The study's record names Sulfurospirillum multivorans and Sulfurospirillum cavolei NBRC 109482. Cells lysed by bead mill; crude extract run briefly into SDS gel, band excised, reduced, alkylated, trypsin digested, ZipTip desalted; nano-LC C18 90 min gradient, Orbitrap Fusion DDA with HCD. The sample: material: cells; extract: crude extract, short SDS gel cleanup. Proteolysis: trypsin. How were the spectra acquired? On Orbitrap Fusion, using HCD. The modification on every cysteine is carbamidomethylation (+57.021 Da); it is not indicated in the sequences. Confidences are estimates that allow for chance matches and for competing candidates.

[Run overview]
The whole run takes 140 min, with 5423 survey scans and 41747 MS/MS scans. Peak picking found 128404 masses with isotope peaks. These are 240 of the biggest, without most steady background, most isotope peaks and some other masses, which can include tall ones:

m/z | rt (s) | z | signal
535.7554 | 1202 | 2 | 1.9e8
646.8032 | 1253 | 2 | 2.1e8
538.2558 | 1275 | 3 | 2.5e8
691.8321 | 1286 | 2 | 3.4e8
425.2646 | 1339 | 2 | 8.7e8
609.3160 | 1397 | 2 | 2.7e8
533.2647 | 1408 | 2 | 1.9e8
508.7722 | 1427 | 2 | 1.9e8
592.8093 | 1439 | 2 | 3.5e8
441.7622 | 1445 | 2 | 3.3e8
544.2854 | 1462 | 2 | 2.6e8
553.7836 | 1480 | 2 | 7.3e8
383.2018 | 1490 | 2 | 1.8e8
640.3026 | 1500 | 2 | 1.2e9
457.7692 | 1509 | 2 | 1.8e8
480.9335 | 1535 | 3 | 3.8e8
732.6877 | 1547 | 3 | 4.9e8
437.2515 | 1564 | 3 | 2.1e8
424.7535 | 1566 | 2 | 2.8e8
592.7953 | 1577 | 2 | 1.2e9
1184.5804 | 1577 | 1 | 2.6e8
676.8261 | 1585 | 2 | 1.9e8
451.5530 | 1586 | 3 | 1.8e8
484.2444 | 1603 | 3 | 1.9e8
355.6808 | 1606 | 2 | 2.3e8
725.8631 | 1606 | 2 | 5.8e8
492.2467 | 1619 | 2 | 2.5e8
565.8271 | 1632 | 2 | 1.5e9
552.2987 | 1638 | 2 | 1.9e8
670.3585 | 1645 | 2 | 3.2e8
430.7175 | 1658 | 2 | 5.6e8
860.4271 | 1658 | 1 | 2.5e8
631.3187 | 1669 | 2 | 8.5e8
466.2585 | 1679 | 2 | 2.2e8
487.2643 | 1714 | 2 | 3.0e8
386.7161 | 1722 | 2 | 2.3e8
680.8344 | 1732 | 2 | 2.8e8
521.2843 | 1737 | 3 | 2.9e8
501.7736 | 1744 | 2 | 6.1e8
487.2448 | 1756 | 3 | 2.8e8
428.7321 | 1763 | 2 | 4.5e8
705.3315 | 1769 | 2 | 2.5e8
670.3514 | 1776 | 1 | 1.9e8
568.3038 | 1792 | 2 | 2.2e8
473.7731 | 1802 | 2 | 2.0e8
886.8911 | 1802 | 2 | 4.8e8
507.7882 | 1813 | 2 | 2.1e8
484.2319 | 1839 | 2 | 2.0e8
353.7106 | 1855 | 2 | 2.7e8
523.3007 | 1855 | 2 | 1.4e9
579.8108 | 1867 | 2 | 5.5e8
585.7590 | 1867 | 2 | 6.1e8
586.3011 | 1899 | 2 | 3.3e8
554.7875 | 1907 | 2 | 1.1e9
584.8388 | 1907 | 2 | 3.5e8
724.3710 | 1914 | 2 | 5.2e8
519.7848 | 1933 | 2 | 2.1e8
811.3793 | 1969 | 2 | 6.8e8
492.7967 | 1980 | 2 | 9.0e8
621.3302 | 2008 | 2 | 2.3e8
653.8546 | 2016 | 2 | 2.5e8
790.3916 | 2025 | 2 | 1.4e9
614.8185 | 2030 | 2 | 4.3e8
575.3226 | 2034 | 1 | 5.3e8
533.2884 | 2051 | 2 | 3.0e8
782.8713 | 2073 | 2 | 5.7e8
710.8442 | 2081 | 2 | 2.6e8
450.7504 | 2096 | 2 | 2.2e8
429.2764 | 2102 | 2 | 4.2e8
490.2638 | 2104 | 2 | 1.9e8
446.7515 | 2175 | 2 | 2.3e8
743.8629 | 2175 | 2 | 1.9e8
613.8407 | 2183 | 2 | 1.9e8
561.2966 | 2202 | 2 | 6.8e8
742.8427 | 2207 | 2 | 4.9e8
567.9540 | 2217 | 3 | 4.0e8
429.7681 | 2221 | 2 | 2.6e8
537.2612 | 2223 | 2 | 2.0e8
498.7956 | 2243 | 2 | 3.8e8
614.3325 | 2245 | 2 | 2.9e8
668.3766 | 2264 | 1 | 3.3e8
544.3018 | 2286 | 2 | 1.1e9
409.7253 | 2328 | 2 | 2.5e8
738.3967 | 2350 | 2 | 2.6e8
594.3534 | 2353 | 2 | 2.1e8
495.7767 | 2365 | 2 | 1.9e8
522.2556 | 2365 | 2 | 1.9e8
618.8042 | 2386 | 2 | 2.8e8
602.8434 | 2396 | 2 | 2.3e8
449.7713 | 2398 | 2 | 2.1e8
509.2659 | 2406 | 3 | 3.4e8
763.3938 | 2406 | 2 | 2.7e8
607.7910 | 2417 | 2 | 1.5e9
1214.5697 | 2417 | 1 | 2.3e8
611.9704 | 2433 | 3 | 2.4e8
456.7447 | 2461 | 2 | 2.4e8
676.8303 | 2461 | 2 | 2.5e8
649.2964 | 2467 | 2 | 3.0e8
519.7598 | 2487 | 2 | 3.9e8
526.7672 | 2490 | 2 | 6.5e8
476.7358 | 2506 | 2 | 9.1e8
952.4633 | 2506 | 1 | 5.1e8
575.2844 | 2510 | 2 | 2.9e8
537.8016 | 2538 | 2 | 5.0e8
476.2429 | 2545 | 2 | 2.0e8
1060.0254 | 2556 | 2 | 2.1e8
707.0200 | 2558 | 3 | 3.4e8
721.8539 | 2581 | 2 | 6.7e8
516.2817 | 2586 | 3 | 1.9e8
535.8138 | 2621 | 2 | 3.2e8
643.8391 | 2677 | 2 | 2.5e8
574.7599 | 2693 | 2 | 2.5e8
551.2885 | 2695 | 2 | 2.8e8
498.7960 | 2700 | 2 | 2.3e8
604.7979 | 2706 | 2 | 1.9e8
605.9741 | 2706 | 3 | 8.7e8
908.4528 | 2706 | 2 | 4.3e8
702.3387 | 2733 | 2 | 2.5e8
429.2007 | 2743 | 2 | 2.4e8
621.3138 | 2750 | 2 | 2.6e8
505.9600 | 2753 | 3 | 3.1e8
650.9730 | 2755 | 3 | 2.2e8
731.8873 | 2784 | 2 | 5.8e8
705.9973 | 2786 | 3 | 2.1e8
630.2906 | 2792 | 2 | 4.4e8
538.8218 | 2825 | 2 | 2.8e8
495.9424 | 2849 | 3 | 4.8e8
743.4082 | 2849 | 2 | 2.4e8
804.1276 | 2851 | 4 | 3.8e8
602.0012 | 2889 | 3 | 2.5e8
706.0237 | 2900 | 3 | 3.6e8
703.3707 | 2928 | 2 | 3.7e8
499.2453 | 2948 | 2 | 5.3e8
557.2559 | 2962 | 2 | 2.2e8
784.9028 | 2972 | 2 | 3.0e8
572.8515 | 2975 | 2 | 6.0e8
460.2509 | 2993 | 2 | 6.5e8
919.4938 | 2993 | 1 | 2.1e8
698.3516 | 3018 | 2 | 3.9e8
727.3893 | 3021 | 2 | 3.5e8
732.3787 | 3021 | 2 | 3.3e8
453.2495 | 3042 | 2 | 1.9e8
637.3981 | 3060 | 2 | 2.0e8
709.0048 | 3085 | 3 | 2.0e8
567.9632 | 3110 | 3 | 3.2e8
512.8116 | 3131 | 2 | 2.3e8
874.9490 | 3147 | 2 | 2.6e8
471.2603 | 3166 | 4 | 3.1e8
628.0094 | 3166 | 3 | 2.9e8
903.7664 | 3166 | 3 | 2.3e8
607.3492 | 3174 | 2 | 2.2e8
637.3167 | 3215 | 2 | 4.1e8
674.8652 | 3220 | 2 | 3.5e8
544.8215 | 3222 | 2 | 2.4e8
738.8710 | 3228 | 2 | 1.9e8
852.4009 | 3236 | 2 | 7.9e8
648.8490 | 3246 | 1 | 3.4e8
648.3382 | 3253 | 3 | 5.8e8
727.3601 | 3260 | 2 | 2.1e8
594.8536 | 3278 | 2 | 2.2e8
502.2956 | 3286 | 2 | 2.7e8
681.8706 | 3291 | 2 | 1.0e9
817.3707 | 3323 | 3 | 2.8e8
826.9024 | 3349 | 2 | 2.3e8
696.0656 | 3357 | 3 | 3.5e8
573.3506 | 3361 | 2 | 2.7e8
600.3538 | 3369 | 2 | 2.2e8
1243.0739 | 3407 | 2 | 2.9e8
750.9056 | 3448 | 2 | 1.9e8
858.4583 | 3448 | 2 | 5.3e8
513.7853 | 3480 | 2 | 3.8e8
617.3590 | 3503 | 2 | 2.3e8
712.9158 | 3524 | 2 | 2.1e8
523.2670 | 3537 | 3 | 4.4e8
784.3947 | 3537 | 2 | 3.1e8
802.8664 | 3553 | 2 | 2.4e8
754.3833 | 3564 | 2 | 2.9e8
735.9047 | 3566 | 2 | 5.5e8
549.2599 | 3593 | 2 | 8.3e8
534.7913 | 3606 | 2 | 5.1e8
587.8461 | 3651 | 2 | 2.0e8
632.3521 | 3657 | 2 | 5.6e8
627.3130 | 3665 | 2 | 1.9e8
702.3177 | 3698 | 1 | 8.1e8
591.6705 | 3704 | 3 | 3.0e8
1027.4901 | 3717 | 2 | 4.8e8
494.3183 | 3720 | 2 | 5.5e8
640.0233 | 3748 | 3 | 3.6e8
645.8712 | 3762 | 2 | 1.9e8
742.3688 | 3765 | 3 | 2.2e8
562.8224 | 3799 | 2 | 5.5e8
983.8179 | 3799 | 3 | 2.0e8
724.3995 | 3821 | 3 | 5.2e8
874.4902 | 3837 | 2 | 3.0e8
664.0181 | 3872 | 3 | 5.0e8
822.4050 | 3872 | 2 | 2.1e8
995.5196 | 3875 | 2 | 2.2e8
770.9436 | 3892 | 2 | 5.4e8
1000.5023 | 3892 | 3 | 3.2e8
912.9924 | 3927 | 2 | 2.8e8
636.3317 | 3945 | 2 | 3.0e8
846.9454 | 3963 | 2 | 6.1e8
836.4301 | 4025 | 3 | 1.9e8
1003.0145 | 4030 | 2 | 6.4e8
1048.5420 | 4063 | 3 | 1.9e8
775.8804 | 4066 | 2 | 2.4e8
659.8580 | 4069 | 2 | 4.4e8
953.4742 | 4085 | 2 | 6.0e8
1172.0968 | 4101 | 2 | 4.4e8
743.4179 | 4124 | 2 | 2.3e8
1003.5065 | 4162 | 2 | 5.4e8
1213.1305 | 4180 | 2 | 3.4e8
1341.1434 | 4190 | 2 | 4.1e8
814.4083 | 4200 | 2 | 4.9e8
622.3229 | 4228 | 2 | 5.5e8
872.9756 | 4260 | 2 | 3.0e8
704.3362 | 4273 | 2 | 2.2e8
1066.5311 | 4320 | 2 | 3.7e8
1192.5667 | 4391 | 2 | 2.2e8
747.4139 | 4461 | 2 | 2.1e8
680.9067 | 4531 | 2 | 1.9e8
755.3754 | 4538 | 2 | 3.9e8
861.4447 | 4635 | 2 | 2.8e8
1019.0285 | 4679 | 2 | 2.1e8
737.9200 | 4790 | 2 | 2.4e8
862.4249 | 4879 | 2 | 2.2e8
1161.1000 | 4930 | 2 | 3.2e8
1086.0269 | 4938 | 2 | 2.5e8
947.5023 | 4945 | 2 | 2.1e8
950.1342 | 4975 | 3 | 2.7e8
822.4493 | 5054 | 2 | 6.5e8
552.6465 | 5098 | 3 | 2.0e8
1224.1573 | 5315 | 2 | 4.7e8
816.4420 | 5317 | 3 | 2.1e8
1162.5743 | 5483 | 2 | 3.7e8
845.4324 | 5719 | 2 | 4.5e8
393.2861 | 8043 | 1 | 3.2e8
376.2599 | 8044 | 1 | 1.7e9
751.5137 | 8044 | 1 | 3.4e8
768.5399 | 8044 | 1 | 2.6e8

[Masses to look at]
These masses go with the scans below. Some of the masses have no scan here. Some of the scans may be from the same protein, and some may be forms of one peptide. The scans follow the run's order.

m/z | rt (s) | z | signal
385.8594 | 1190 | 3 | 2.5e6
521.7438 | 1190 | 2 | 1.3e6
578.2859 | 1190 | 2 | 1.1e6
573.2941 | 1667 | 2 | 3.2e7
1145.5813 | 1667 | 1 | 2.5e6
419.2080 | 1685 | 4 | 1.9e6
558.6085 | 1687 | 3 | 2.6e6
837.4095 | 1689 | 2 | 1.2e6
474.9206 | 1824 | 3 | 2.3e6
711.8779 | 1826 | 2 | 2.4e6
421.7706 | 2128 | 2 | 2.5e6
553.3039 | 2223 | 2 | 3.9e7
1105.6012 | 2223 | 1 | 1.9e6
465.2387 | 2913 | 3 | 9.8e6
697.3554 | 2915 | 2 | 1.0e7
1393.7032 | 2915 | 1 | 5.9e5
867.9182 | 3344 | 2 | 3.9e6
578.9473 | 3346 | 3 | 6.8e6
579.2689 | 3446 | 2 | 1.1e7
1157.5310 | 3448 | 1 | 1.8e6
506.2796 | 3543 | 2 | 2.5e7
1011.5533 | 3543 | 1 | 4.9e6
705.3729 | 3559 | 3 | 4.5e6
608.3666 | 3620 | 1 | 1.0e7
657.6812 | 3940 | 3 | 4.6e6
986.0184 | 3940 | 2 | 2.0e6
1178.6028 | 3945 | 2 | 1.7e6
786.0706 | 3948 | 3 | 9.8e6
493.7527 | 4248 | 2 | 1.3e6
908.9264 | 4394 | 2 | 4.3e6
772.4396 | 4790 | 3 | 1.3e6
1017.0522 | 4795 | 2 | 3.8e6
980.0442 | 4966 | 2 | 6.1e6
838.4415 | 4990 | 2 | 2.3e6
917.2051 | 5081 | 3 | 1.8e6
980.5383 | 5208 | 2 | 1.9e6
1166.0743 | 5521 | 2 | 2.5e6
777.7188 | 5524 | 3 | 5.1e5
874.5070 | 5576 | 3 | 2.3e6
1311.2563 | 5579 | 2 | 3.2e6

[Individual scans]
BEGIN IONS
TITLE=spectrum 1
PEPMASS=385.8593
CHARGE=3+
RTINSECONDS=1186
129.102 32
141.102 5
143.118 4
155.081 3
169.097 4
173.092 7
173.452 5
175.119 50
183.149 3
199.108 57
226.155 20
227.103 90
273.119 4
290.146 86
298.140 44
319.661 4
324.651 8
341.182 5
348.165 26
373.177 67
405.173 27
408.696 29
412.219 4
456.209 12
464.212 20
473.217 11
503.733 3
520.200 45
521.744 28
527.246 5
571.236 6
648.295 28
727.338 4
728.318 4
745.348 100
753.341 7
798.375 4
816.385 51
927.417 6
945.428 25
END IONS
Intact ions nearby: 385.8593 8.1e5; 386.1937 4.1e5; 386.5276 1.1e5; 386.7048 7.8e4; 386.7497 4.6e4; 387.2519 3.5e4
Proposed peptide: IPEAPKDDDR, 0.99
Peak annotations:
  141.102 AP-CO internal
  169.097 AP internal
  175.119 y1
  183.149 a2
  199.108 PE-CO internal
  226.155 PK internal
  227.103 PE internal
  273.119 y2-NH3
  290.146 y2
  298.140 PEA internal
  324.651 y5^2
  341.182 PKD internal
  348.165 y9^3
  373.177 y6^2
  405.173 y3
  408.696 y7^2
  412.219 APKD internal
  456.209 PKDD internal
  464.212 y8-H2O^2
  473.217 y8^2
  520.200 y4
  521.744 y9^2
  571.236 PKDDD internal
  648.295 y5
  727.338 y6-H2O
  728.318 y6-NH3
  745.348 y6
  798.375 y7-H2O
  816.385 y7
  927.417 y8-H2O
  945.428 y8

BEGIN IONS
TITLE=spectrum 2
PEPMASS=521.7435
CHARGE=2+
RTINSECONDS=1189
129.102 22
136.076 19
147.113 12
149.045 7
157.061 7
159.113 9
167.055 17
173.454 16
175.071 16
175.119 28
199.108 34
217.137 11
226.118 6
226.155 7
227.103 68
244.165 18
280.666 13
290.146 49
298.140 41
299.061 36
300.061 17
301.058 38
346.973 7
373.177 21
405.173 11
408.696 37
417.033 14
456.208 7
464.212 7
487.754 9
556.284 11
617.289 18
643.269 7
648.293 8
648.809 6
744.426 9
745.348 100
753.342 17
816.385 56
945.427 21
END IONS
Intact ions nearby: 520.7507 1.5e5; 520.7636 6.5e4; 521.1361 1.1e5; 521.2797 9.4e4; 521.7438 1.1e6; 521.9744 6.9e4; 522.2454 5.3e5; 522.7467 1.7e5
Against scan 1, the neutral mass is about 113.08 Da lighter. The two peak together, so the shorter may have broken off the longer in the ion source. The peaks in common include scan 1's y2, y3, y5, y6, y6^2, y7, y7^2 and y8.
Proposed peptide: PEAPKDDDR, 0.99
Peak annotations:
  175.119 y1
  199.108 a2
  226.155 PK internal
  227.103 b2
  290.146 y2
  298.140 b3
  373.177 y6^2
  405.173 y3
  408.696 y7^2
  456.208 PKDD internal
  464.212 y8-H2O^2
  648.293 y5
  745.348 y6
  753.342 b7
  816.385 y7
  945.427 y8

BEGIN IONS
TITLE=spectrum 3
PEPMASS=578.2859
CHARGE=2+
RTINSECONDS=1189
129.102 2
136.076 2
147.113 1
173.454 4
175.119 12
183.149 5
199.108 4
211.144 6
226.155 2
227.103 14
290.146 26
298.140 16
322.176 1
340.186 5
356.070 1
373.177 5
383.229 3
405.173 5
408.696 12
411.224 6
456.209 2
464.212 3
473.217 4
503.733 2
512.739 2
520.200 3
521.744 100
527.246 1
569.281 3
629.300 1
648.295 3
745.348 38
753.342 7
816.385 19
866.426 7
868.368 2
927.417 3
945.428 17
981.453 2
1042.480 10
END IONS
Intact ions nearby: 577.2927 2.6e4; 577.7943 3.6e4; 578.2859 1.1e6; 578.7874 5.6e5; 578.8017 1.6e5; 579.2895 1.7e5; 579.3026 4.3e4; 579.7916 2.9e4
The same neutral mass as scan 1, at another charge and at about the same time. The peaks in common include that scan's y5, y6, y6^2, y7, y7^2, y8, y8^2 and y9^2.
Proposed peptide: IPEAPKDDDR, 0.99
Peak annotations:
  175.119 y1
  183.149 a2
  199.108 PE-CO internal
  211.144 b2
  226.155 PK internal
  227.103 PE internal
  290.146 y2
  298.140 PEA internal
  322.176 b3-H2O
  340.186 b3
  373.177 y6^2
  383.229 a4
  405.173 y3
  408.696 y7^2
  411.224 b4
  456.209 PKDD internal
  464.212 y8-H2O^2
  473.217 y8^2
  512.739 y9-H2O^2
  520.200 y4
  521.744 y9^2
  569.281 p-H2O^2
  648.295 y5
  745.348 y6
  816.385 y7
  866.426 b8
  927.417 y8-H2O
  945.428 y8
  981.453 b9
  1042.480 y9

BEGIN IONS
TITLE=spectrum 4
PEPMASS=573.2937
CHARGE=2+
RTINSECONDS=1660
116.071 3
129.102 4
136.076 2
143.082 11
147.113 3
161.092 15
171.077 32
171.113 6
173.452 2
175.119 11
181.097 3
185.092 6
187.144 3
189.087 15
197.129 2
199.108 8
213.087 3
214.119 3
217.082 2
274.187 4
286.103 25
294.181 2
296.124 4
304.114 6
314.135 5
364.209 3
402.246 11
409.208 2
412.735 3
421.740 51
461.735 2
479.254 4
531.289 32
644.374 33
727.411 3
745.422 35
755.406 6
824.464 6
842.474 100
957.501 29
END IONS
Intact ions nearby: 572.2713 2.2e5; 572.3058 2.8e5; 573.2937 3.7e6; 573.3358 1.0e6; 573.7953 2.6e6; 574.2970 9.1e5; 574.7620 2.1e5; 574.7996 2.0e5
Proposed peptide: STDPTLEQVR, 0.99
Peak annotations:
  161.092 a2
  171.077 b2-H2O
  171.113 PT-CO internal
  175.119 y1
  181.097 PT-H2O internal
  185.092 DP-CO internal
  189.087 b2
  199.108 PT internal
  213.087 DP internal
  217.082 TD internal
  274.187 y2
  286.103 b3-H2O
  296.124 TDP-H2O internal
  304.114 b3
  314.135 TDP internal
  364.209 y6-H2O^2
  402.246 y3
  412.735 y7-H2O^2
  421.740 y7^2
  479.254 y8^2
  531.289 y4
  644.374 y5
  727.411 y6-H2O
  745.422 y6
  824.464 y7-H2O
  842.474 y7
  957.501 y8

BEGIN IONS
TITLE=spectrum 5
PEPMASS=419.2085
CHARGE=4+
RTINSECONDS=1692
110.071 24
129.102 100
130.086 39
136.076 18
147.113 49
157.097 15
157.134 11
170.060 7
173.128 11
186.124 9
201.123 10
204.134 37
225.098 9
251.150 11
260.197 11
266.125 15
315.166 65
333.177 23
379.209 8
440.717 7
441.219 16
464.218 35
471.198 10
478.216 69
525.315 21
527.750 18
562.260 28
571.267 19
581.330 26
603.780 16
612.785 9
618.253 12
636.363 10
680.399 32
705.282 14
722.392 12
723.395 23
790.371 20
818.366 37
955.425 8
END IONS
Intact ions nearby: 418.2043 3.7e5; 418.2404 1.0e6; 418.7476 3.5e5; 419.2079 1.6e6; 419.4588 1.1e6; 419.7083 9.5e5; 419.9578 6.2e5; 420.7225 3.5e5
Proposed peptide: IRDCCIHVSTVEGK, 0.99
Peak annotations:
  110.071 H immonium
  129.102 y1-H2O
  130.086 y1-NH3
  147.113 y1
  173.128 TV-CO internal
  186.124 y2-H2O
  201.123 TV internal
  204.134 y2
  251.150 IH internal
  315.166 y3-H2O
  333.177 y3
  478.216 b7^2
  527.750 b8^2
  562.260 b9-H2O^2
  571.267 b9^2
  612.785 b10-H2O^2
  705.282 b5
  790.371 a6
  818.366 b6
  955.425 b7

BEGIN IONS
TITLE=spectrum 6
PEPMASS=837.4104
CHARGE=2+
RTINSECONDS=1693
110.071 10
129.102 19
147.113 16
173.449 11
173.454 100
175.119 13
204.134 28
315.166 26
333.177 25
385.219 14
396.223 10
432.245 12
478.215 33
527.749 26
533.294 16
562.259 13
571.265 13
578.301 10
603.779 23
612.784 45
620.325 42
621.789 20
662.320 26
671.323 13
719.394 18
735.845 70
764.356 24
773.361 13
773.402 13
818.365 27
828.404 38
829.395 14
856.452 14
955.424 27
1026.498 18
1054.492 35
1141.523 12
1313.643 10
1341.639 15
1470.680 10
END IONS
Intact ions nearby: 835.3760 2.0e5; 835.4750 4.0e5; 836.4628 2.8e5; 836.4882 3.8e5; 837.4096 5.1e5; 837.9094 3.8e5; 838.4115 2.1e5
Same neutral mass as scan 5, in a different charge state and at about the same time. Recurring here: scan 5's b6, b7, b7^2, b8^2, b9^2, y1, y2 and y3.
Proposed peptide: IRDCCIHVSTVEGK, 0.99
Peak annotations:
  110.071 H immonium
  129.102 y1-H2O
  147.113 y1
  204.134 y2
  315.166 y3-H2O
  333.177 y3
  385.219 b3
  432.245 y4
  478.215 b7^2
  527.749 b8^2
  533.294 y5
  562.259 b9-H2O^2
  571.265 b9^2
  612.784 b10-H2O^2
  620.325 y6
  621.789 b10^2
  662.320 b11-H2O^2
  671.323 b11^2
  719.394 y7
  735.845 b12^2
  764.356 b13^2
  818.365 b6
  828.404 p-H2O^2
  856.452 y8
  955.424 b7
  1026.498 a8
  1054.492 b8
  1141.523 b9
  1313.643 a11
  1341.639 b11
  1470.680 b12

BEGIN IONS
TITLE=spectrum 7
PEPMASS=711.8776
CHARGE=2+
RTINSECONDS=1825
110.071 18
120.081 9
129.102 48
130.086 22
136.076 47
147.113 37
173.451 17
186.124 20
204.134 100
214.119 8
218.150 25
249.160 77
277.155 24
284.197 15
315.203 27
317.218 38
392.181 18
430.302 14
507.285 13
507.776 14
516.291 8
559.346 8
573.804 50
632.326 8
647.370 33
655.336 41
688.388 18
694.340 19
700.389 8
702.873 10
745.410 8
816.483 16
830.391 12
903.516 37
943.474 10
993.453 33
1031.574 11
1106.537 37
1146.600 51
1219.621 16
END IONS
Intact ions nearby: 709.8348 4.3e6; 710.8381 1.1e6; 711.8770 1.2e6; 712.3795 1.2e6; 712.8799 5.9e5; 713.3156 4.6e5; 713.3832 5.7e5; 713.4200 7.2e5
Proposed peptide: LYDQSKEEIIGK, 0.95
Peak annotations:
  129.102 y1-H2O
  130.086 y1-NH3
  136.076 Y immonium
  147.113 y1
  186.124 y2-H2O
  204.134 y2
  249.160 a2
  277.155 b2
  284.197 IIG internal
  317.218 y3
  392.181 b3
  430.302 y4
  507.285 y9-H2O^2
  507.776 y9-NH3^2
  516.291 y9^2
  559.346 y5
  573.804 y10^2
  655.336 y11^2
  688.388 y6
  702.873 p-H2O^2
  816.483 y7
  903.516 y8
  993.453 b8
  1031.574 y9
  1106.537 b9
  1146.600 y10
  1219.621 b10

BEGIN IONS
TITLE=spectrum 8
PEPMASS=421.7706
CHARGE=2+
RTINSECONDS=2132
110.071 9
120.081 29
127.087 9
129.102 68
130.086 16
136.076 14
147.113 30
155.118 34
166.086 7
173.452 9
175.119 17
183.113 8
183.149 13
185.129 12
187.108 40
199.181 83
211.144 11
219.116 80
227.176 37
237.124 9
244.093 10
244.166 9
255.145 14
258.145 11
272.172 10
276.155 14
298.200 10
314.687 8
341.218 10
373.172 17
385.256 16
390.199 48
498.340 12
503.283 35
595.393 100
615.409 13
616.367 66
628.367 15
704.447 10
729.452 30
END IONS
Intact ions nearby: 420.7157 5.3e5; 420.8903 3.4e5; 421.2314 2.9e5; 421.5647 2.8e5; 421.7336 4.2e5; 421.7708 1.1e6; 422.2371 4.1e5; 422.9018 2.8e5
Proposed peptide: ILIINEK, 0.99
Peak annotations:
  129.102 y1-H2O
  130.086 y1-NH3
  147.113 y1
  199.181 a2
  227.176 b2
  258.145 y2-H2O
  276.155 y2
  341.218 IIN internal
  373.172 y3-NH3
  390.199 y3
  503.283 y4
  616.367 y5
  729.452 y6

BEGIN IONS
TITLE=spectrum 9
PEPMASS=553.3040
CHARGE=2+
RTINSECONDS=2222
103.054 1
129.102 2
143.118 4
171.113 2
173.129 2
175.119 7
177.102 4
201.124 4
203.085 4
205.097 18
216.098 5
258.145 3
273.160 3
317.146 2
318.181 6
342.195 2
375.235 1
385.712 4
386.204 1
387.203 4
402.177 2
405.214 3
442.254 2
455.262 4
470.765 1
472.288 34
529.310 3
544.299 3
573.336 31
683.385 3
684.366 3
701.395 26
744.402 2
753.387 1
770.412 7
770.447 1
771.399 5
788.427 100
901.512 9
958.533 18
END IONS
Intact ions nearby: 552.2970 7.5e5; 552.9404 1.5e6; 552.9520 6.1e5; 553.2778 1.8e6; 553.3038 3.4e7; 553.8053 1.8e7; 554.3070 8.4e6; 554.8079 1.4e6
Proposed peptide: FGISQTPTVR, 0.99
Peak annotations:
  143.118 GI-CO internal
  171.113 GI internal
  173.129 IS-CO internal
  175.119 y1
  177.102 a2
  201.124 IS internal
  205.097 b2
  216.098 SQ internal
  258.145 GIS internal
  317.146 SQT internal
  318.181 b3
  342.195 y6-H2O^2
  375.235 y3
  385.712 y7-H2O^2
  386.204 y7-NH3^2
  387.203 b4-H2O
  405.214 b4
  442.254 y8-H2O^2
  455.262 y4-NH3
  470.765 y9-H2O^2
  472.288 y4
  544.299 p-H2O^2
  573.336 y5
  683.385 y6-H2O
  684.366 y6-NH3
  701.395 y6
  770.412 y7-H2O
  771.399 y7-NH3
  788.427 y7
  901.512 y8
  958.533 y9

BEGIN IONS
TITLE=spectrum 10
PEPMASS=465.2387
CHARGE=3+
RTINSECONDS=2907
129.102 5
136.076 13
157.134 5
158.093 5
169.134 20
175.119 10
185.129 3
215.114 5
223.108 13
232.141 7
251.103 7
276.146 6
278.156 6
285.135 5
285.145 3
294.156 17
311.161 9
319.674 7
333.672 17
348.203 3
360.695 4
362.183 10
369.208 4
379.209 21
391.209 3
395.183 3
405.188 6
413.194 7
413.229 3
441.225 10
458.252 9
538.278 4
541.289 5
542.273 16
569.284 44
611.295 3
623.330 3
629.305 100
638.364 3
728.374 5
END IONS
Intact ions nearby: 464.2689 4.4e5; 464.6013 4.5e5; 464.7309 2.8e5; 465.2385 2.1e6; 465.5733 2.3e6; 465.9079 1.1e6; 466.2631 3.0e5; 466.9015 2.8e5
Proposed peptide: GVHFQPVSYFGR, 0.99
Peak annotations:
  129.102 a2
  136.076 Y immonium
  158.093 y1-NH3
  175.119 y1
  215.114 y2-NH3
  223.108 SY-CO internal
  232.141 y2
  251.103 SY internal
  276.146 b3-H2O
  285.135 HF internal
  285.145 b5^2
  294.156 b3
  333.672 b6^2
  362.183 y3-NH3
  379.209 y3
  413.194 HFQ internal
  413.229 a4
  441.225 b4
  541.289 a5
  542.273 y4
  569.284 b5
  611.295 y5-H2O
  629.305 y5
  728.374 y6

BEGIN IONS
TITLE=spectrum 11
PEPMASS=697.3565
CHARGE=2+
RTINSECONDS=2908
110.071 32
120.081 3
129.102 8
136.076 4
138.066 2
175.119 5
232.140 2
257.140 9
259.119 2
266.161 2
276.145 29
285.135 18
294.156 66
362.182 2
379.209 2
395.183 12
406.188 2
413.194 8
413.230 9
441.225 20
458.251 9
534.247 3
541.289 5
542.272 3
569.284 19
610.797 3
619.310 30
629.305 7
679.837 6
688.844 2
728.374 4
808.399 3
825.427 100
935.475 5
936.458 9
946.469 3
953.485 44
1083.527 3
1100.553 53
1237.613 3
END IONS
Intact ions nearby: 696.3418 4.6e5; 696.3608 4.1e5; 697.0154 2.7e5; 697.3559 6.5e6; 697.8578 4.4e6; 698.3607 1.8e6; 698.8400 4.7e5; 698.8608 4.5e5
Same neutral mass as scan 10, in a different charge state and at about the same time. The peaks in common include that scan's b4, b5, y1, y2, y3, y4, y5 and y6.
Proposed peptide: GVHFQPVSYFGR, 0.99
Peak annotations:
  110.071 H immonium
  120.081 F immonium
  129.102 a2
  136.076 Y immonium
  175.119 y1
  232.140 y2
  257.140 HF-CO internal
  266.161 a3
  276.145 b3-H2O
  285.135 HF internal
  294.156 b3
  362.182 y3-NH3
  379.209 y3
  413.194 HFQ internal
  413.230 a4
  441.225 b4
  541.289 a5
  542.272 y4
  569.284 b5
  610.797 y10-NH3^2
  619.310 y10^2
  629.305 y5
  688.844 p-NH3^2
  728.374 y6
  808.399 y7-NH3
  825.427 y7
  935.475 y8-H2O
  936.458 y8-NH3
  953.485 y8
  1083.527 y9-NH3
  1100.553 y9
  1237.613 y10

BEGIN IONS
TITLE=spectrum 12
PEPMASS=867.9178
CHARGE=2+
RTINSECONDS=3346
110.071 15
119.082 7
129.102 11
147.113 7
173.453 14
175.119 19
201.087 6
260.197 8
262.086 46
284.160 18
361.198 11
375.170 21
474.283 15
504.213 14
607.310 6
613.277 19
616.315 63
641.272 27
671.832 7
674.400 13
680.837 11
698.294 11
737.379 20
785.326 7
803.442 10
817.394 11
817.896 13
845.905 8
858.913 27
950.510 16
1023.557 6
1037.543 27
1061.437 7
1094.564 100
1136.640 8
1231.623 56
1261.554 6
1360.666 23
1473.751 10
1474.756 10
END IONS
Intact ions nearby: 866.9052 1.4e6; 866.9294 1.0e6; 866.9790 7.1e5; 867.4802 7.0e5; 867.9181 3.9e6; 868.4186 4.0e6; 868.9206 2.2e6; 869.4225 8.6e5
Proposed peptide: TCLEHGSFETVLWR, 0.99
Peak annotations:
  110.071 H immonium
  175.119 y1
  262.086 b2
  361.198 y2
  375.170 b3
  474.283 y3
  504.213 b4
  607.310 y10-H2O^2
  613.277 a5
  616.315 y10^2
  641.272 b5
  671.832 y11-H2O^2
  674.400 y5
  680.837 y11^2
  698.294 b6
  737.379 y12^2
  785.326 b7
  803.442 y6
  817.394 y13^2
  817.896 y13^2 M+1
  858.913 p-H2O^2
  950.510 y7
  1037.543 y8
  1061.437 b9
  1094.564 y9
  1231.623 y10
  1261.554 b11
  1360.666 y11
  1473.751 y12
  1474.756 y12 M+1

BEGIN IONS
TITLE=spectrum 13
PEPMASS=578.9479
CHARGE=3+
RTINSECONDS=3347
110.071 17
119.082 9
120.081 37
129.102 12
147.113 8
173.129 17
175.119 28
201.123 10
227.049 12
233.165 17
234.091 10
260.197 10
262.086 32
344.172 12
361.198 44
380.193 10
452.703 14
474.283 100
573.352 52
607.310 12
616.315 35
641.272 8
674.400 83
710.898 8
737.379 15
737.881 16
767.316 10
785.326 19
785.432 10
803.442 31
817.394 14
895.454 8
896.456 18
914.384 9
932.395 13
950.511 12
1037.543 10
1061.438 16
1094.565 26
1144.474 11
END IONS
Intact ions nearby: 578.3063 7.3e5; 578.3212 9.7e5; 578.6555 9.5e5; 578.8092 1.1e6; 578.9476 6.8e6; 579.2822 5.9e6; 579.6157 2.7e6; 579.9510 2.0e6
Same neutral mass as scan 12, in a different charge state and at about the same time. Recurring here: that scan's y5, y6, y7, y8, y9, y10^2, y12^2 and y13^2.
Proposed peptide: TCLEHGSFETVLWR, 0.99
Peak annotations:
  110.071 H immonium
  120.081 F immonium
  173.129 TV-CO internal
  175.119 y1
  201.123 TV internal
  234.091 a2
  262.086 b2
  344.172 y2-NH3
  361.198 y2
  380.193 LEH internal
  474.283 y3
  573.352 y4
  607.310 y10-H2O^2
  616.315 y10^2
  641.272 b5
  674.400 y5
  737.379 y12^2
  737.881 y12^2 M+1
  767.316 b7-H2O
  785.326 b7
  785.432 y6-H2O
  803.442 y6
  817.394 y13^2
  914.384 b8-H2O
  932.395 b8
  950.511 y7
  1037.543 y8
  1061.438 b9
  1094.565 y9
  1144.474 b10-H2O

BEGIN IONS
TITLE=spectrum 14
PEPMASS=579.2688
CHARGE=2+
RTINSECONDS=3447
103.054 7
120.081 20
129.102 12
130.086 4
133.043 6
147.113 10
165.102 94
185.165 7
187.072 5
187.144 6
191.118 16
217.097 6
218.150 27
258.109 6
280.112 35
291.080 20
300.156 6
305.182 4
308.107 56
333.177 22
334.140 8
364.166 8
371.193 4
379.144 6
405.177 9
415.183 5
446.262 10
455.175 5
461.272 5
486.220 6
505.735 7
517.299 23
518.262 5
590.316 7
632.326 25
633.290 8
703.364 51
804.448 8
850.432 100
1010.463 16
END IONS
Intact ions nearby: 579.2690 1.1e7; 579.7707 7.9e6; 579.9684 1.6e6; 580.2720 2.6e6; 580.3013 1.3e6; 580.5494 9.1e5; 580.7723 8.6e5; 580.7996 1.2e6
Proposed peptide: FCFADALDAK, 0.99
Peak annotations:
  120.081 F immonium
  129.102 y1-H2O
  130.086 y1-NH3
  133.043 C(cam) immonium
  147.113 y1
  187.072 AD internal
  218.150 y2
  258.109 ADA internal
  280.112 a2
  300.156 DAL internal
  308.107 b2
  333.177 y3
  334.140 FAD internal
  371.193 ADAL internal
  379.144 CFA internal
  405.177 FADA internal
  415.183 DALD internal
  446.262 y4
  455.175 b3
  505.735 y9^2
  517.299 y5
  632.326 y6
  703.364 y7
  850.432 y8
  1010.463 y9

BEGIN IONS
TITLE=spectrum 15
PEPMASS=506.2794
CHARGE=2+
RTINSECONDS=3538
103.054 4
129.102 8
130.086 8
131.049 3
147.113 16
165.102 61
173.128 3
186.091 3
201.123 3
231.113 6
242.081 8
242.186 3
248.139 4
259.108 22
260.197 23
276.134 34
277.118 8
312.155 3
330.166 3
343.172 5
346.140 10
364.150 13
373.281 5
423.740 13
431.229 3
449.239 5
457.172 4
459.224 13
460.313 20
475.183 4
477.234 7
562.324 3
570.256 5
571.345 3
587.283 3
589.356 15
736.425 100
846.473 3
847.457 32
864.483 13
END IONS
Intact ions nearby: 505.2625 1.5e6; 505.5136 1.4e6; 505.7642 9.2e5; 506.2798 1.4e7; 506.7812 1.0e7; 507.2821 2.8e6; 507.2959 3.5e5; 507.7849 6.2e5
Proposed peptide: FQFESILK, 0.99
Peak annotations:
  129.102 y1-H2O
  130.086 y1-NH3
  147.113 y1
  173.128 SI-CO internal
  201.123 SI internal
  242.186 y2-H2O
  248.139 a2
  259.108 b2-NH3
  260.197 y2
  276.134 b2
  277.118 FE internal
  312.155 ESI-H2O internal
  330.166 ESI internal
  346.140 FES-H2O internal
  364.150 FES internal
  373.281 y3
  423.740 y7-H2O^2
  460.313 y4
  477.234 FESI internal
  571.345 y5-H2O
  589.356 y5
  736.425 y6
  846.473 y7-H2O
  847.457 y7-NH3
  864.483 y7

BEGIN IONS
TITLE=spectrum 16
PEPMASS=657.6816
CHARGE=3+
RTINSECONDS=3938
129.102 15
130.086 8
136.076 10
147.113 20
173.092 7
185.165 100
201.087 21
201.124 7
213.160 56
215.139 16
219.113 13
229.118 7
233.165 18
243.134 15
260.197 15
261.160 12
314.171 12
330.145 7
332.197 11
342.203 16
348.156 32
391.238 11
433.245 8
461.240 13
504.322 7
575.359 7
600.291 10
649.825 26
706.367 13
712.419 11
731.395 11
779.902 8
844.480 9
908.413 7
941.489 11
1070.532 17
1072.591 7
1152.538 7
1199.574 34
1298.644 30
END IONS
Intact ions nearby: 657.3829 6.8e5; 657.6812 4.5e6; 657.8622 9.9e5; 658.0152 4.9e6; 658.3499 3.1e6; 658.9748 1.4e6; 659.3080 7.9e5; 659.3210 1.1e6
Proposed peptide: VLEAFIVEENDHALMLK, 0.99
Peak annotations:
  129.102 y1-H2O
  130.086 y1-NH3
  147.113 y1
  173.092 EA-CO internal
  185.165 a2
  201.087 EA internal
  201.124 VE-CO internal
  213.160 b2
  215.139 LE-CO internal
  219.113 AF internal
  229.118 VE internal
  233.165 FI-CO internal
  243.134 LE internal
  260.197 y2
  261.160 FI internal
  314.171 LEA internal
  330.145 EAF-H2O internal
  332.197 AFI internal
  342.203 b3
  348.156 EAF internal
  391.238 y3
  461.240 LEAF internal
  504.322 y4
  575.359 y5
  600.291 y10^2
  649.825 y11^2
  706.367 y12^2
  712.419 y6
  779.902 y13^2
  941.489 y8
  1070.532 y9
  1199.574 y10
  1298.644 y11

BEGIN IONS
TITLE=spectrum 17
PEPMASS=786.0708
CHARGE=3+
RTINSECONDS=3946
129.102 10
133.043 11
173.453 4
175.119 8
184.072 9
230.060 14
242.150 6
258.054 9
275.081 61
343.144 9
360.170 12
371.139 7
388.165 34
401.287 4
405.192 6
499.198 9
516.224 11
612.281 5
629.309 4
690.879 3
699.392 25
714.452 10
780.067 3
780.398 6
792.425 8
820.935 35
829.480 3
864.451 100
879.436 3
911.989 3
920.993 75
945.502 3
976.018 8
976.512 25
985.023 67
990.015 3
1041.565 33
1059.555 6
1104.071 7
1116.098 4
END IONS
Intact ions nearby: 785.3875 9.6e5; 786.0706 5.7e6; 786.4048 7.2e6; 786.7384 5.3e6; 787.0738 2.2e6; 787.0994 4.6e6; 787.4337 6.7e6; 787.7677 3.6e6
Proposed peptide: CNIQLSGGEPTVRDDLAEIIR, 0.99
Peak annotations:
  133.043 a1
  175.119 y1
  242.150 IQ internal
  258.054 b2-NH3
  275.081 b2
  360.170 a3
  371.139 b3-NH3
  388.165 b3
  401.287 y3
  499.198 b4-NH3
  516.224 b4
  612.281 b5-NH3
  629.309 b5
  690.879 y12-NH3^2
  699.392 y12^2
  714.452 y6
  780.067 p-H2O^3
  780.398 p-NH3^3
  792.425 y14^2
  820.935 y15^2
  829.480 y7
  864.451 y16^2
  911.989 y17-H2O^2
  920.993 y17^2
  976.018 y18-H2O^2
  976.512 y18-NH3^2
  985.023 y18^2
  1041.565 y19^2

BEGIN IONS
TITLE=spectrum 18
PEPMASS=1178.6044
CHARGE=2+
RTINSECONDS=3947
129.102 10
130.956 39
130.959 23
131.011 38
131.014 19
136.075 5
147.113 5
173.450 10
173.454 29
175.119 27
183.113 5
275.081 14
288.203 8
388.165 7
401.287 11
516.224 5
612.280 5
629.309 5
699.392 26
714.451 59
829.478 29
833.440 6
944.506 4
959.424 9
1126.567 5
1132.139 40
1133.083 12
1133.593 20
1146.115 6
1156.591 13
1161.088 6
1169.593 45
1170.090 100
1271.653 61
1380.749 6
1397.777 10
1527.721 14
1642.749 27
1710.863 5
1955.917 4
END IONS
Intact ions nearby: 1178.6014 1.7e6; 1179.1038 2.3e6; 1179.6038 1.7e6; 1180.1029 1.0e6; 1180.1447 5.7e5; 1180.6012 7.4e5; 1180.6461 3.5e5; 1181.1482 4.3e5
Same neutral mass as scan 17, at another charge and at about the same time. Shared peaks include that scan's b3, b4, b5, y1, y3, y6, y7 and y12^2.
Proposed peptide: CNIQLSGGEPTVRDDLAEIIR, 0.99
Peak annotations:
  175.119 y1
  275.081 b2
  288.203 y2
  388.165 b3
  401.287 y3
  516.224 b4
  612.280 b5-NH3
  629.309 b5
  699.392 y12^2
  714.451 y6
  829.478 y7
  944.506 y8
  959.424 b9
  1169.593 p-H2O^2
  1170.090 p-NH3^2
  1380.749 y12-NH3
  1397.777 y12
  1527.721 b14
  1642.749 b15
  1710.863 y16-NH3
  1955.917 b18

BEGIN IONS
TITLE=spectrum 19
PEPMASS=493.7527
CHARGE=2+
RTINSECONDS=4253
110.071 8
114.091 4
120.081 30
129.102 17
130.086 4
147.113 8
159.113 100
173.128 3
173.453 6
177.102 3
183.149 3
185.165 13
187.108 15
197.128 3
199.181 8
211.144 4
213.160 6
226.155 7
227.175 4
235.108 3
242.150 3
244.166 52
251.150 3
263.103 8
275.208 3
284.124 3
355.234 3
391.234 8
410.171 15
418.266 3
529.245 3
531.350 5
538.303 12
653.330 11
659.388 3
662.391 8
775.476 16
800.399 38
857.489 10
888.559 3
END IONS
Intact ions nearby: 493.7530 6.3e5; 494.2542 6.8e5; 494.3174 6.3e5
Proposed peptide: SVFDFFPK, 0.99
Peak annotations:
  120.081 F immonium
  129.102 y1-H2O
  130.086 y1-NH3
  147.113 y1
  159.113 a2
  187.108 b2
  226.155 y2-H2O
  235.108 FD-CO internal
  244.166 y2
  263.103 FD internal
  391.234 y3
  410.171 FDF internal
  538.303 y4
  653.330 y5
  800.399 y6

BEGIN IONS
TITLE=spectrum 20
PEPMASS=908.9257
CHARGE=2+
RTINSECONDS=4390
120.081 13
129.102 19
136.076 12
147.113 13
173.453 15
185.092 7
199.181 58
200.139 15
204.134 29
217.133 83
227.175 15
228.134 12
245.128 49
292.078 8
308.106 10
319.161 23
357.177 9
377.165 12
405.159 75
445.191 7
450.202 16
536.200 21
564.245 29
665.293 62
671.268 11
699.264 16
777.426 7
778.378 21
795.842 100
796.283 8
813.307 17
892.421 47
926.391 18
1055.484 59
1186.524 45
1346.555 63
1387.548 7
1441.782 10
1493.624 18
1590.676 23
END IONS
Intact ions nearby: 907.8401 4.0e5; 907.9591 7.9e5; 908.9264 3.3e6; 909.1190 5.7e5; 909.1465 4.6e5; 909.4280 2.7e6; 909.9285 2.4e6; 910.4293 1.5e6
Proposed peptide: LIPFCMYNITNMDGK, 0.99
Peak annotations:
  120.081 F immonium
  129.102 y1-H2O
  136.076 Y immonium
  147.113 y1
  199.181 a2
  200.139 NI-CO internal
  204.134 y2
  217.133 PF-CO internal
  227.175 b2
  228.134 NI internal
  245.128 PF internal
  292.078 CM internal
  308.106 FC internal
  319.161 y3
  405.159 PFC internal
  450.202 y4
  536.200 PFCM internal
  564.245 y5
  665.293 y6
  699.264 PFCMY internal
  778.378 y7
  795.842 y13^2
  813.307 PFCMYN internal
  892.421 y8
  1055.484 y9
  1186.524 y10
  1346.555 y11
  1493.624 y12
  1590.676 y13

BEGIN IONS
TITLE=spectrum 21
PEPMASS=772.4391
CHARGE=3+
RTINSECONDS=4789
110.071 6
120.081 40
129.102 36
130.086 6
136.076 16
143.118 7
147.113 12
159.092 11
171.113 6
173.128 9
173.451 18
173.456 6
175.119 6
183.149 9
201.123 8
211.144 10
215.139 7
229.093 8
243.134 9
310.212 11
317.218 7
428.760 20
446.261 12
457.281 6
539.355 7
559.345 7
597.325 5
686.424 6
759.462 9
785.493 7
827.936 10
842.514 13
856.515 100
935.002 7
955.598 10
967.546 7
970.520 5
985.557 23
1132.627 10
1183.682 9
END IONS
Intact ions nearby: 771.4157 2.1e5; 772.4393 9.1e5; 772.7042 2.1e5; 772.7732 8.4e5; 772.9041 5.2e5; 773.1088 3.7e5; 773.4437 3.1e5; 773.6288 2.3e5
Proposed peptide: KTPIVFVGINNFEPSLIEGIK, 0.99
Peak annotations:
  120.081 F immonium
  129.102 y1-H2O
  130.086 y1-NH3
  143.118 GI-CO internal
  147.113 y1
  171.113 GI internal
  173.128 SL-CO internal
  183.149 PI-CO internal
  201.123 SL internal
  211.144 PI internal
  215.139 IE-CO internal
  229.093 NN internal
  243.134 IE internal
  310.212 PIV internal
  317.218 y3
  428.760 y8^2
  446.261 y4
  457.281 PIVF internal
  539.355 b5
  559.345 y5
  597.325 PSLIEG internal
  686.424 b6
  759.462 y7
  785.493 b7
  842.514 b8
  856.515 y8
  955.598 b9
  967.546 y9-H2O
  985.557 y9
  1132.627 y10
  1183.682 b11

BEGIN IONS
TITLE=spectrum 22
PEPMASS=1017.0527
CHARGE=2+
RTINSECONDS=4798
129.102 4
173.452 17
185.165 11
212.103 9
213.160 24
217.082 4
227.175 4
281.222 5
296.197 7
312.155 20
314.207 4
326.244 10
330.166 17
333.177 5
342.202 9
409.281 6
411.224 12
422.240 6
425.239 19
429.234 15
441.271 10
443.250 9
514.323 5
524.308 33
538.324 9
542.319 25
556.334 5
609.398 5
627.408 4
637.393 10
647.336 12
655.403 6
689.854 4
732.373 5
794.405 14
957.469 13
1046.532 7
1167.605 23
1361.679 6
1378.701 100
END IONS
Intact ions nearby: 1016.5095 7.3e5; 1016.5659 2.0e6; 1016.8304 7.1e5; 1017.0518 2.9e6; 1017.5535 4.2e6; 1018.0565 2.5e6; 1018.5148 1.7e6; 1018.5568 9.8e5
Proposed peptide: VLLDTIPNPIYFTNVEGK, 0.99
Peak annotations:
  129.102 y1-H2O
  185.165 a2
  212.103 PN internal
  213.160 b2
  217.082 DT internal
  227.175 LL internal
  312.155 LDT-H2O internal
  326.244 b3
  330.166 LDT internal
  333.177 y3
  342.202 LLD internal
  422.240 IPNP internal
  441.271 b4
  443.250 LLDT internal
  514.323 a5
  524.308 b5-H2O
  542.319 b5
  627.408 a6
  637.393 b6-H2O
  647.336 y6
  655.403 b6
  689.854 y12^2
  732.373 PNPIYF internal
  794.405 y7
  957.469 y8
  1167.605 y10
  1361.679 y12-NH3
  1378.701 y12

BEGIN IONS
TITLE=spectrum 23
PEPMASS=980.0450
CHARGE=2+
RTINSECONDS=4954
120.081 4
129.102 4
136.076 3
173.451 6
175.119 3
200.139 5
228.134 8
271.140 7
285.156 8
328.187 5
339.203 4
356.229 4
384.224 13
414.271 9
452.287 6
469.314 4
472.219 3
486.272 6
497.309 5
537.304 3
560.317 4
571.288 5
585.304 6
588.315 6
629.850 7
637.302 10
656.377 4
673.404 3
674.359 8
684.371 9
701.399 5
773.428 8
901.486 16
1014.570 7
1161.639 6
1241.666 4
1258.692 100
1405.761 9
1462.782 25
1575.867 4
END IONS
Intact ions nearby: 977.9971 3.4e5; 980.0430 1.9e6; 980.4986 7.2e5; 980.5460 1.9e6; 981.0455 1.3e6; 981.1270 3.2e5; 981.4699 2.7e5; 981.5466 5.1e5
Proposed peptide: IGVNLGFPFIQVNTNGIR, 0.98
Peak annotations:
  120.081 F immonium
  175.119 y1
  200.139 NL-CO internal
  228.134 NL internal
  271.140 GVN internal
  285.156 NLG internal
  356.229 a4
  384.224 b4
  469.314 a5
  486.272 PFIQ internal
  497.309 b5
  537.304 b6-NH3
  560.317 y5
  629.850 y11^2
  673.404 a7
  674.359 y6
  684.371 b7-NH3
  701.399 b7
  773.428 y7
  901.486 y8
  1014.570 y9
  1161.639 y10
  1241.666 y11-NH3
  1258.692 y11
  1405.761 y12
  1462.782 y13
  1575.867 y14

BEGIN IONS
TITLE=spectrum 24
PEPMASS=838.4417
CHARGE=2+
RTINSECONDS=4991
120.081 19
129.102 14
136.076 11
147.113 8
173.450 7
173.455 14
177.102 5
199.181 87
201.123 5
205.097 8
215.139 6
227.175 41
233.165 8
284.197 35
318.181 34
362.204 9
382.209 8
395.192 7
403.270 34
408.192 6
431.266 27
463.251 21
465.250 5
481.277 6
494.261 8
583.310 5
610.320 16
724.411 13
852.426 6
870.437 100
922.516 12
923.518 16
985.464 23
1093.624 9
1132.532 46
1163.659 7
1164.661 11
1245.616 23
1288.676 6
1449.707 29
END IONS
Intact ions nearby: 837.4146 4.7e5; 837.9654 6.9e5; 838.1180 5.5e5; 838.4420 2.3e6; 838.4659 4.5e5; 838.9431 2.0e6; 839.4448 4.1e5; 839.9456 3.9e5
Proposed peptide: IIGFIFDPYFTTNK, 0.99
Peak annotations:
  120.081 F immonium
  129.102 y1-H2O
  136.076 Y immonium
  147.113 y1
  177.102 GF-CO internal
  199.181 a2
  205.097 GF internal
  227.175 b2
  284.197 b3
  318.181 IGF internal
  362.204 y3
  403.270 a4
  408.192 PYF internal
  431.266 b4
  463.251 y4
  465.250 GFIF internal
  610.320 y5
  852.426 y7-H2O
  870.437 y7
  985.464 y8
  1132.532 y9
  1245.616 y10
  1449.707 y12

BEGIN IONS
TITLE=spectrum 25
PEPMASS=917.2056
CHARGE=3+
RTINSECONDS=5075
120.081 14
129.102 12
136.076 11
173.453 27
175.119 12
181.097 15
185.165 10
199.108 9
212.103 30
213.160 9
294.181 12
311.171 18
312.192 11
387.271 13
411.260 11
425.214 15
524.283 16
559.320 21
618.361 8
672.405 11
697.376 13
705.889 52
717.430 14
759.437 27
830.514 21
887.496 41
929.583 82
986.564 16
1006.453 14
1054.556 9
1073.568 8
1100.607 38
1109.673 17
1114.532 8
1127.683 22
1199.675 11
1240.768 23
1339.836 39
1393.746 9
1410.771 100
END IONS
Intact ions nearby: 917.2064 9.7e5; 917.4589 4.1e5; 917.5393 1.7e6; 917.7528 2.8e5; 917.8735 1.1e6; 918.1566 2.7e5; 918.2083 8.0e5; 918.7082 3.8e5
Proposed peptide: KYGIGVVLVPTIVPNVNVQSIGDIVR, 0.99
Peak annotations:
  136.076 Y immonium
  175.119 y1
  181.097 PT-H2O internal
  185.165 VL-CO internal
  199.108 PT internal
  212.103 PN internal
  213.160 VL internal
  294.181 PTI-H2O internal
  311.171 VPN internal
  312.192 PTI internal
  387.271 y3
  411.260 LVPT internal
  425.214 PNVN internal
  524.283 PNVNV internal
  559.320 y5
  618.361 b6
  672.405 y6
  697.376 y13-NH3^2
  705.889 y13^2
  717.430 b7
  759.437 y7
  830.514 b8
  887.496 y8
  929.583 b9
  986.564 y9
  1100.607 y10
  1109.673 b11-H2O
  1127.683 b11
  1199.675 y11
  1240.768 b12
  1339.836 b13
  1393.746 y13-NH3
  1410.771 y13

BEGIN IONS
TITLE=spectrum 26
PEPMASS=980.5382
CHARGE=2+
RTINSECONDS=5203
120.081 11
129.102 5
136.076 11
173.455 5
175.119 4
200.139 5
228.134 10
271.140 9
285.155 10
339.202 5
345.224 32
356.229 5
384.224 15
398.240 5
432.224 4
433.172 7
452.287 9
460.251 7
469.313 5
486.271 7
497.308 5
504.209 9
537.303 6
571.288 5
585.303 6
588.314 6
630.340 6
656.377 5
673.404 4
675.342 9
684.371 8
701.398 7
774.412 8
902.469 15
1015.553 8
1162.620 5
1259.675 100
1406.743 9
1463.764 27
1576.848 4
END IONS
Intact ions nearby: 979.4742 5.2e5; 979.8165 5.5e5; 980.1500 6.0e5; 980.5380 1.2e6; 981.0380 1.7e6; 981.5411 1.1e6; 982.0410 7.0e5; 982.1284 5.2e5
Relative to scan 23, the neutral mass is about 0.99 Da heavier. Shared peaks include that scan's b4, b5, b7 and y1. Shifted by that mass: scan 23's y6 to 675.342, y7 to 774.412, y8 to 902.469, y9 to 1015.553, y10 to 1162.620.
Proposed peptide: IGVNLGFPFIQVNTN(deam)GIR, 0.98
Peak annotations:
  120.081 F immonium
  175.119 y1
  200.139 NL-CO internal
  228.134 NL internal
  271.140 GVN internal
  285.155 NLG internal
  345.224 y3
  356.229 a4
  384.224 b4
  432.224 NLGF internal
  460.251 y4
  469.313 a5
  486.271 PFIQ internal
  497.308 b5
  537.303 b6-NH3
  630.340 y11^2
  673.404 a7
  675.342 y6
  684.371 b7-NH3
  701.398 b7
  774.412 y7
  902.469 y8
  1015.553 y9
  1162.620 y10
  1259.675 y11
  1406.743 y12
  1463.764 y13
  1576.848 y14

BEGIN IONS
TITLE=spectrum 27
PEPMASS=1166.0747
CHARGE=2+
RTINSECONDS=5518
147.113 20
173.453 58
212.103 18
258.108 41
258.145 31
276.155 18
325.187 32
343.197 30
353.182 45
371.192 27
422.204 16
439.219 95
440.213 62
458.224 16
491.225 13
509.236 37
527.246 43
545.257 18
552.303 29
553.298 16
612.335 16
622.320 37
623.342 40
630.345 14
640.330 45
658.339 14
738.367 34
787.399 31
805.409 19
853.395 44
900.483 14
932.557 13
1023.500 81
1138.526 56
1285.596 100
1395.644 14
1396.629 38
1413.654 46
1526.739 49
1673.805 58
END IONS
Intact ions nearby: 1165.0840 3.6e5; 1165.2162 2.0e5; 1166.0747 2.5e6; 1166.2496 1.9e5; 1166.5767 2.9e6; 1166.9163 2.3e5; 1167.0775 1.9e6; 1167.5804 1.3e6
Proposed peptide: EAGLSSIFLQFDGIDDAIYEK, 0.99
Peak annotations:
  147.113 y1
  258.108 b3
  258.145 y2-H2O
  276.155 y2
  343.197 a4
  353.182 b4-H2O
  371.192 b4
  439.219 y3
  440.213 b5-H2O
  458.224 b5
  527.246 b6-H2O
  545.257 b6
  552.303 y4
  623.342 y5
  630.345 a7
  640.330 b7-H2O
  658.339 b7
  738.367 y6
  787.399 b8-H2O
  805.409 b8
  853.395 y7
  900.483 b9-H2O
  1023.500 y9
  1138.526 y10
  1285.596 y11
  1395.644 y12-H2O
  1396.629 y12-NH3
  1413.654 y12
  1526.739 y13
  1673.805 y14

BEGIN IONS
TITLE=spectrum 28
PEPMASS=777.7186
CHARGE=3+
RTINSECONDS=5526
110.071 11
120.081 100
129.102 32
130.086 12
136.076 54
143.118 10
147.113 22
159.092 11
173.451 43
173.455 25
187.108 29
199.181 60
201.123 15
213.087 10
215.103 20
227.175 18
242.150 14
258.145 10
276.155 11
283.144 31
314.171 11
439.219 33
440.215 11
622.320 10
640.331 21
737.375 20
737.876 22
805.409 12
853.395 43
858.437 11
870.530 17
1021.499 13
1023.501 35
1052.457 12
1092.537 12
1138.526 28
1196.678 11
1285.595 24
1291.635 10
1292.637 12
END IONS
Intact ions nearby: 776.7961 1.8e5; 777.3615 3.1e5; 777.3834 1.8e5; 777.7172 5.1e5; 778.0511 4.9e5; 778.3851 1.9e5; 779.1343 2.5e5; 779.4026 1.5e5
Same neutral mass as scan 27, in a different charge state and at about the same time. Recurring here: scan 27's b8, y1, y2, y3, y7, y9, y10 and y11.
Proposed peptide: EAGLSSIFLQFDGIDDAIYEK, 0.90
Peak annotations:
  120.081 F immonium
  129.102 y1-H2O
  130.086 y1-NH3
  136.076 Y immonium
  147.113 y1
  201.123 LS internal
  242.150 LQ internal
  258.145 y2-H2O
  276.155 y2
  439.219 y3
  440.215 b5-H2O
  640.331 b7-H2O
  805.409 b8
  853.395 y7
  1023.501 y9
  1092.537 y20-H2O^2
  1138.526 y10
  1285.595 y11

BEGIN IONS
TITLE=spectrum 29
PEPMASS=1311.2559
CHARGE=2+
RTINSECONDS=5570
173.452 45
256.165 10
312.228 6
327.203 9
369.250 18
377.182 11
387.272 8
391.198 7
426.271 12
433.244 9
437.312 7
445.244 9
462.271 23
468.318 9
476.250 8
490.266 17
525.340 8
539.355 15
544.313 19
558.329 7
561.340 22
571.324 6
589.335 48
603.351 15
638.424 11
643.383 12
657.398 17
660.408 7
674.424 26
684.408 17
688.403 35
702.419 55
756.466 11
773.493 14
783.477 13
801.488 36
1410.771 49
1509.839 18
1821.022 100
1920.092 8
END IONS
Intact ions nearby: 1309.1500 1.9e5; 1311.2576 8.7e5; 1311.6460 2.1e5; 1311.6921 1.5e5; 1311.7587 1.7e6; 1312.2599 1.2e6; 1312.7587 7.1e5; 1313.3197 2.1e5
Relative to scan 25, this peptide measures about 128.10 Da lighter. Shared peaks include that scan's y3 and y13. Shifted by that mass: scan 25's b6 to 490.266 (b5 here), b7 to 589.335 (b6 here), b8 to 702.419 (b7 here), b9 to 801.488 (b8 here).
Proposed peptide: YGIGVVLVPTIVPNVNVQSIGDIVR, 0.90
Peak annotations:
  256.165 GVV internal
  312.228 VVL internal
  327.203 GIGV internal
  369.250 IGVV internal
  387.272 y3
  391.198 b4
  462.271 a5
  490.266 b5
  561.340 a6
  571.324 b6-H2O
  589.335 b6
  674.424 a7
  684.408 b7-H2O
  702.419 b7
  773.493 a8
  783.477 b8-H2O
  801.488 b8
  1410.771 y13
  1509.839 y14
  1821.022 y17
  1920.092 y18

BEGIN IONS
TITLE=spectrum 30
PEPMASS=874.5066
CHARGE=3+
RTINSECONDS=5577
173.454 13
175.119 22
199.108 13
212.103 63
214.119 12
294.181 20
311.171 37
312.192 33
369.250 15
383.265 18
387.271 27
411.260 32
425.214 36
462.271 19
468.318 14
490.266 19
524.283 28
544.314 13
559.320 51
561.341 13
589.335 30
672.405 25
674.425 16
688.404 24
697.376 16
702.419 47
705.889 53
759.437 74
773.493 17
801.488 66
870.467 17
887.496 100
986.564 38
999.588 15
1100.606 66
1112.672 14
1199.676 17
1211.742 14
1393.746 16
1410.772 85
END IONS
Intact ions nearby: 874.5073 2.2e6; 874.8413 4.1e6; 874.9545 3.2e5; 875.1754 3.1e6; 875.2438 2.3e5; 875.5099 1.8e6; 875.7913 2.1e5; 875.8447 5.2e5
The same neutral mass as scan 29, in a different charge state and at about the same time. Shared peaks include that scan's b5, b6, b7, b8, y3 and y13.
Proposed peptide: YGIGVVLVPTIVPNVNVQSIGDIVR, 0.99
Peak annotations:
  175.119 y1
  199.108 PT internal
  212.103 PN internal
  214.119 NV internal
  294.181 PTI-H2O internal
  311.171 VPN internal
  312.192 PTI internal
  369.250 IGVV internal
  387.271 y3
  411.260 LVPT internal
  425.214 PNVN internal
  462.271 a5
  490.266 b5
  524.283 PNVNV internal
  559.320 y5
  561.341 a6
  589.335 b6
  672.405 y6
  674.425 a7
  697.376 y13-NH3^2
  702.419 b7
  705.889 y13^2
  759.437 y7
  773.493 a8
  801.488 b8
  870.467 y8-NH3
  887.496 y8
  986.564 y9
  999.588 b10
  1100.606 y10
  1112.672 b11
  1199.676 y11
  1211.742 b12
  1393.746 y13-NH3
  1410.772 y13

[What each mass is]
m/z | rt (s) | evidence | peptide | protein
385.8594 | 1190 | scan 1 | IPEAPKDDDR | FeS oxidoreductase (A0AA86AMG8)
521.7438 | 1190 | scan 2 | PEAPKDDDR | FeS oxidoreductase (A0AA86AMG8)
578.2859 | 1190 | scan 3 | IPEAPKDDDR | FeS oxidoreductase (A0AA86AMG8)
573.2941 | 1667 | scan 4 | STDPTLEQVR | FeS oxidoreductase (A0AA86AMG8)
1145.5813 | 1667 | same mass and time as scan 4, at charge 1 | STDPTLEQVR | FeS oxidoreductase (A0AA86AMG8)
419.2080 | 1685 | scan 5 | IRDCCIHVSTVEGK | FeS oxidoreductase (A0AA86AMG8)
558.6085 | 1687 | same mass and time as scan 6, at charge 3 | IRDCCIHVSTVEGK | FeS oxidoreductase (A0AA86AMG8)
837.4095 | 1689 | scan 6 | IRDCCIHVSTVEGK | FeS oxidoreductase (A0AA86AMG8)
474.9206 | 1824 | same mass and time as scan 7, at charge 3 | LYDQSKEEIIGK | histidine kinase (A0AA86AJX1)
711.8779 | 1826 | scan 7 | LYDQSKEEIIGK | histidine kinase (A0AA86AJX1)
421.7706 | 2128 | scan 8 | ILIINEK | histidine kinase (A0AA86AJX1)
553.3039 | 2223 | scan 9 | FGISQTPTVR | FeS oxidoreductase (A0AA86AMG8)
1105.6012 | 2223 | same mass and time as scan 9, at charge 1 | FGISQTPTVR | FeS oxidoreductase (A0AA86AMG8)
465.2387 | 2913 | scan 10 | GVHFQPVSYFGR | FeS oxidoreductase (A0AA86AMG8)
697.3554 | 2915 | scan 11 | GVHFQPVSYFGR | FeS oxidoreductase (A0AA86AMG8)
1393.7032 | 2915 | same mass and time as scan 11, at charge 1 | GVHFQPVSYFGR | FeS oxidoreductase (A0AA86AMG8)
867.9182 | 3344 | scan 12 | TCLEHGSFETVLWR | FeS oxidoreductase (A0AA86AMG8)
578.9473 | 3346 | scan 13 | TCLEHGSFETVLWR | FeS oxidoreductase (A0AA86AMG8)
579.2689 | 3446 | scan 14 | FCFADALDAK | FeS oxidoreductase (A0AA86AMG8)
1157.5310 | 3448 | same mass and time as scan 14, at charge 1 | FCFADALDAK | FeS oxidoreductase (A0AA86AMG8)
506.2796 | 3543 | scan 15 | FQFESILK | FeS oxidoreductase (A0AA86AMG8)
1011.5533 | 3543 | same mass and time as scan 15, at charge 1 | FQFESILK | FeS oxidoreductase (A0AA86AMG8)
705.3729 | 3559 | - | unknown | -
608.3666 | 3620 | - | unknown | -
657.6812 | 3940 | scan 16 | VLEAFIVEENDHALMLK | FeS oxidoreductase (A0AA86AMG8)
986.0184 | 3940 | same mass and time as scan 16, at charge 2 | VLEAFIVEENDHALMLK | FeS oxidoreductase (A0AA86AMG8)
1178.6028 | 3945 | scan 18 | CNIQLSGGEPTVRDDLAEIIR | FeS oxidoreductase (A0AA86AMG8)
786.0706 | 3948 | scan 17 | CNIQLSGGEPTVRDDLAEIIR | FeS oxidoreductase (A0AA86AMG8)
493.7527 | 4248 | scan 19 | SVFDFFPK | histidine kinase (A0AA86AJX1)
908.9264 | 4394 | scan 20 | LIPFCMYNITNMDGK | FeS oxidoreductase (A0AA86AMG8)
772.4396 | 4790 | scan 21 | KTPIVFVGINNFEPSLIEGIK | histidine kinase (A0AA86AJX1)
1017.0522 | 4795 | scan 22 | VLLDTIPNPIYFTNVEGK | histidine kinase (A0AA86AJX1)
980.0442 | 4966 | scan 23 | IGVNLGFPFIQVNTNGIR | FeS oxidoreductase (A0AA86AMG8)
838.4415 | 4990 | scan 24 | IIGFIFDPYFTTNK | histidine kinase (A0AA86AJX1)
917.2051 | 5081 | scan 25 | KYGIGVVLVPTIVPNVNVQSIGDIVR | FeS oxidoreductase (A0AA86AMG8)
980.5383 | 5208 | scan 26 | IGVNLGFPFIQVNTN(deam)GIR | FeS oxidoreductase (A0AA86AMG8)
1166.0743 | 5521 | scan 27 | EAGLSSIFLQFDGIDDAIYEK | FeS oxidoreductase (A0AA86AMG8)
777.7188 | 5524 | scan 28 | EAGLSSIFLQFDGIDDAIYEK | FeS oxidoreductase (A0AA86AMG8)
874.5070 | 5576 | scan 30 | YGIGVVLVPTIVPNVNVQSIGDIVR | FeS oxidoreductase (A0AA86AMG8)
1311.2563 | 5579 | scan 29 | YGIGVVLVPTIVPNVNVQSIGDIVR | FeS oxidoreductase (A0AA86AMG8)

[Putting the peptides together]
- Scans 1, 2, 3, 4, 5, 6, 9, 10, 11, 12, 13, 14, 15, 16, 17, 18, 20, 23, 25, 26, 27, 28, 29 and 30: 16 peptides of FeS oxidoreductase (SMUL_2096, A0AA86AMG8). These scans cover residues 19-49, 108-135, 140-178, 191-211, 230-287 and 408-436 of its 445 residues.
- Scans 7, 8, 19, 21, 22 and 24: 6 peptides of histidine kinase (SMUL_0783, A0AA86AJX1). These scans cover residues 112-132, 160-166, 376-393, 404-423 and 669-682 of its 728 residues.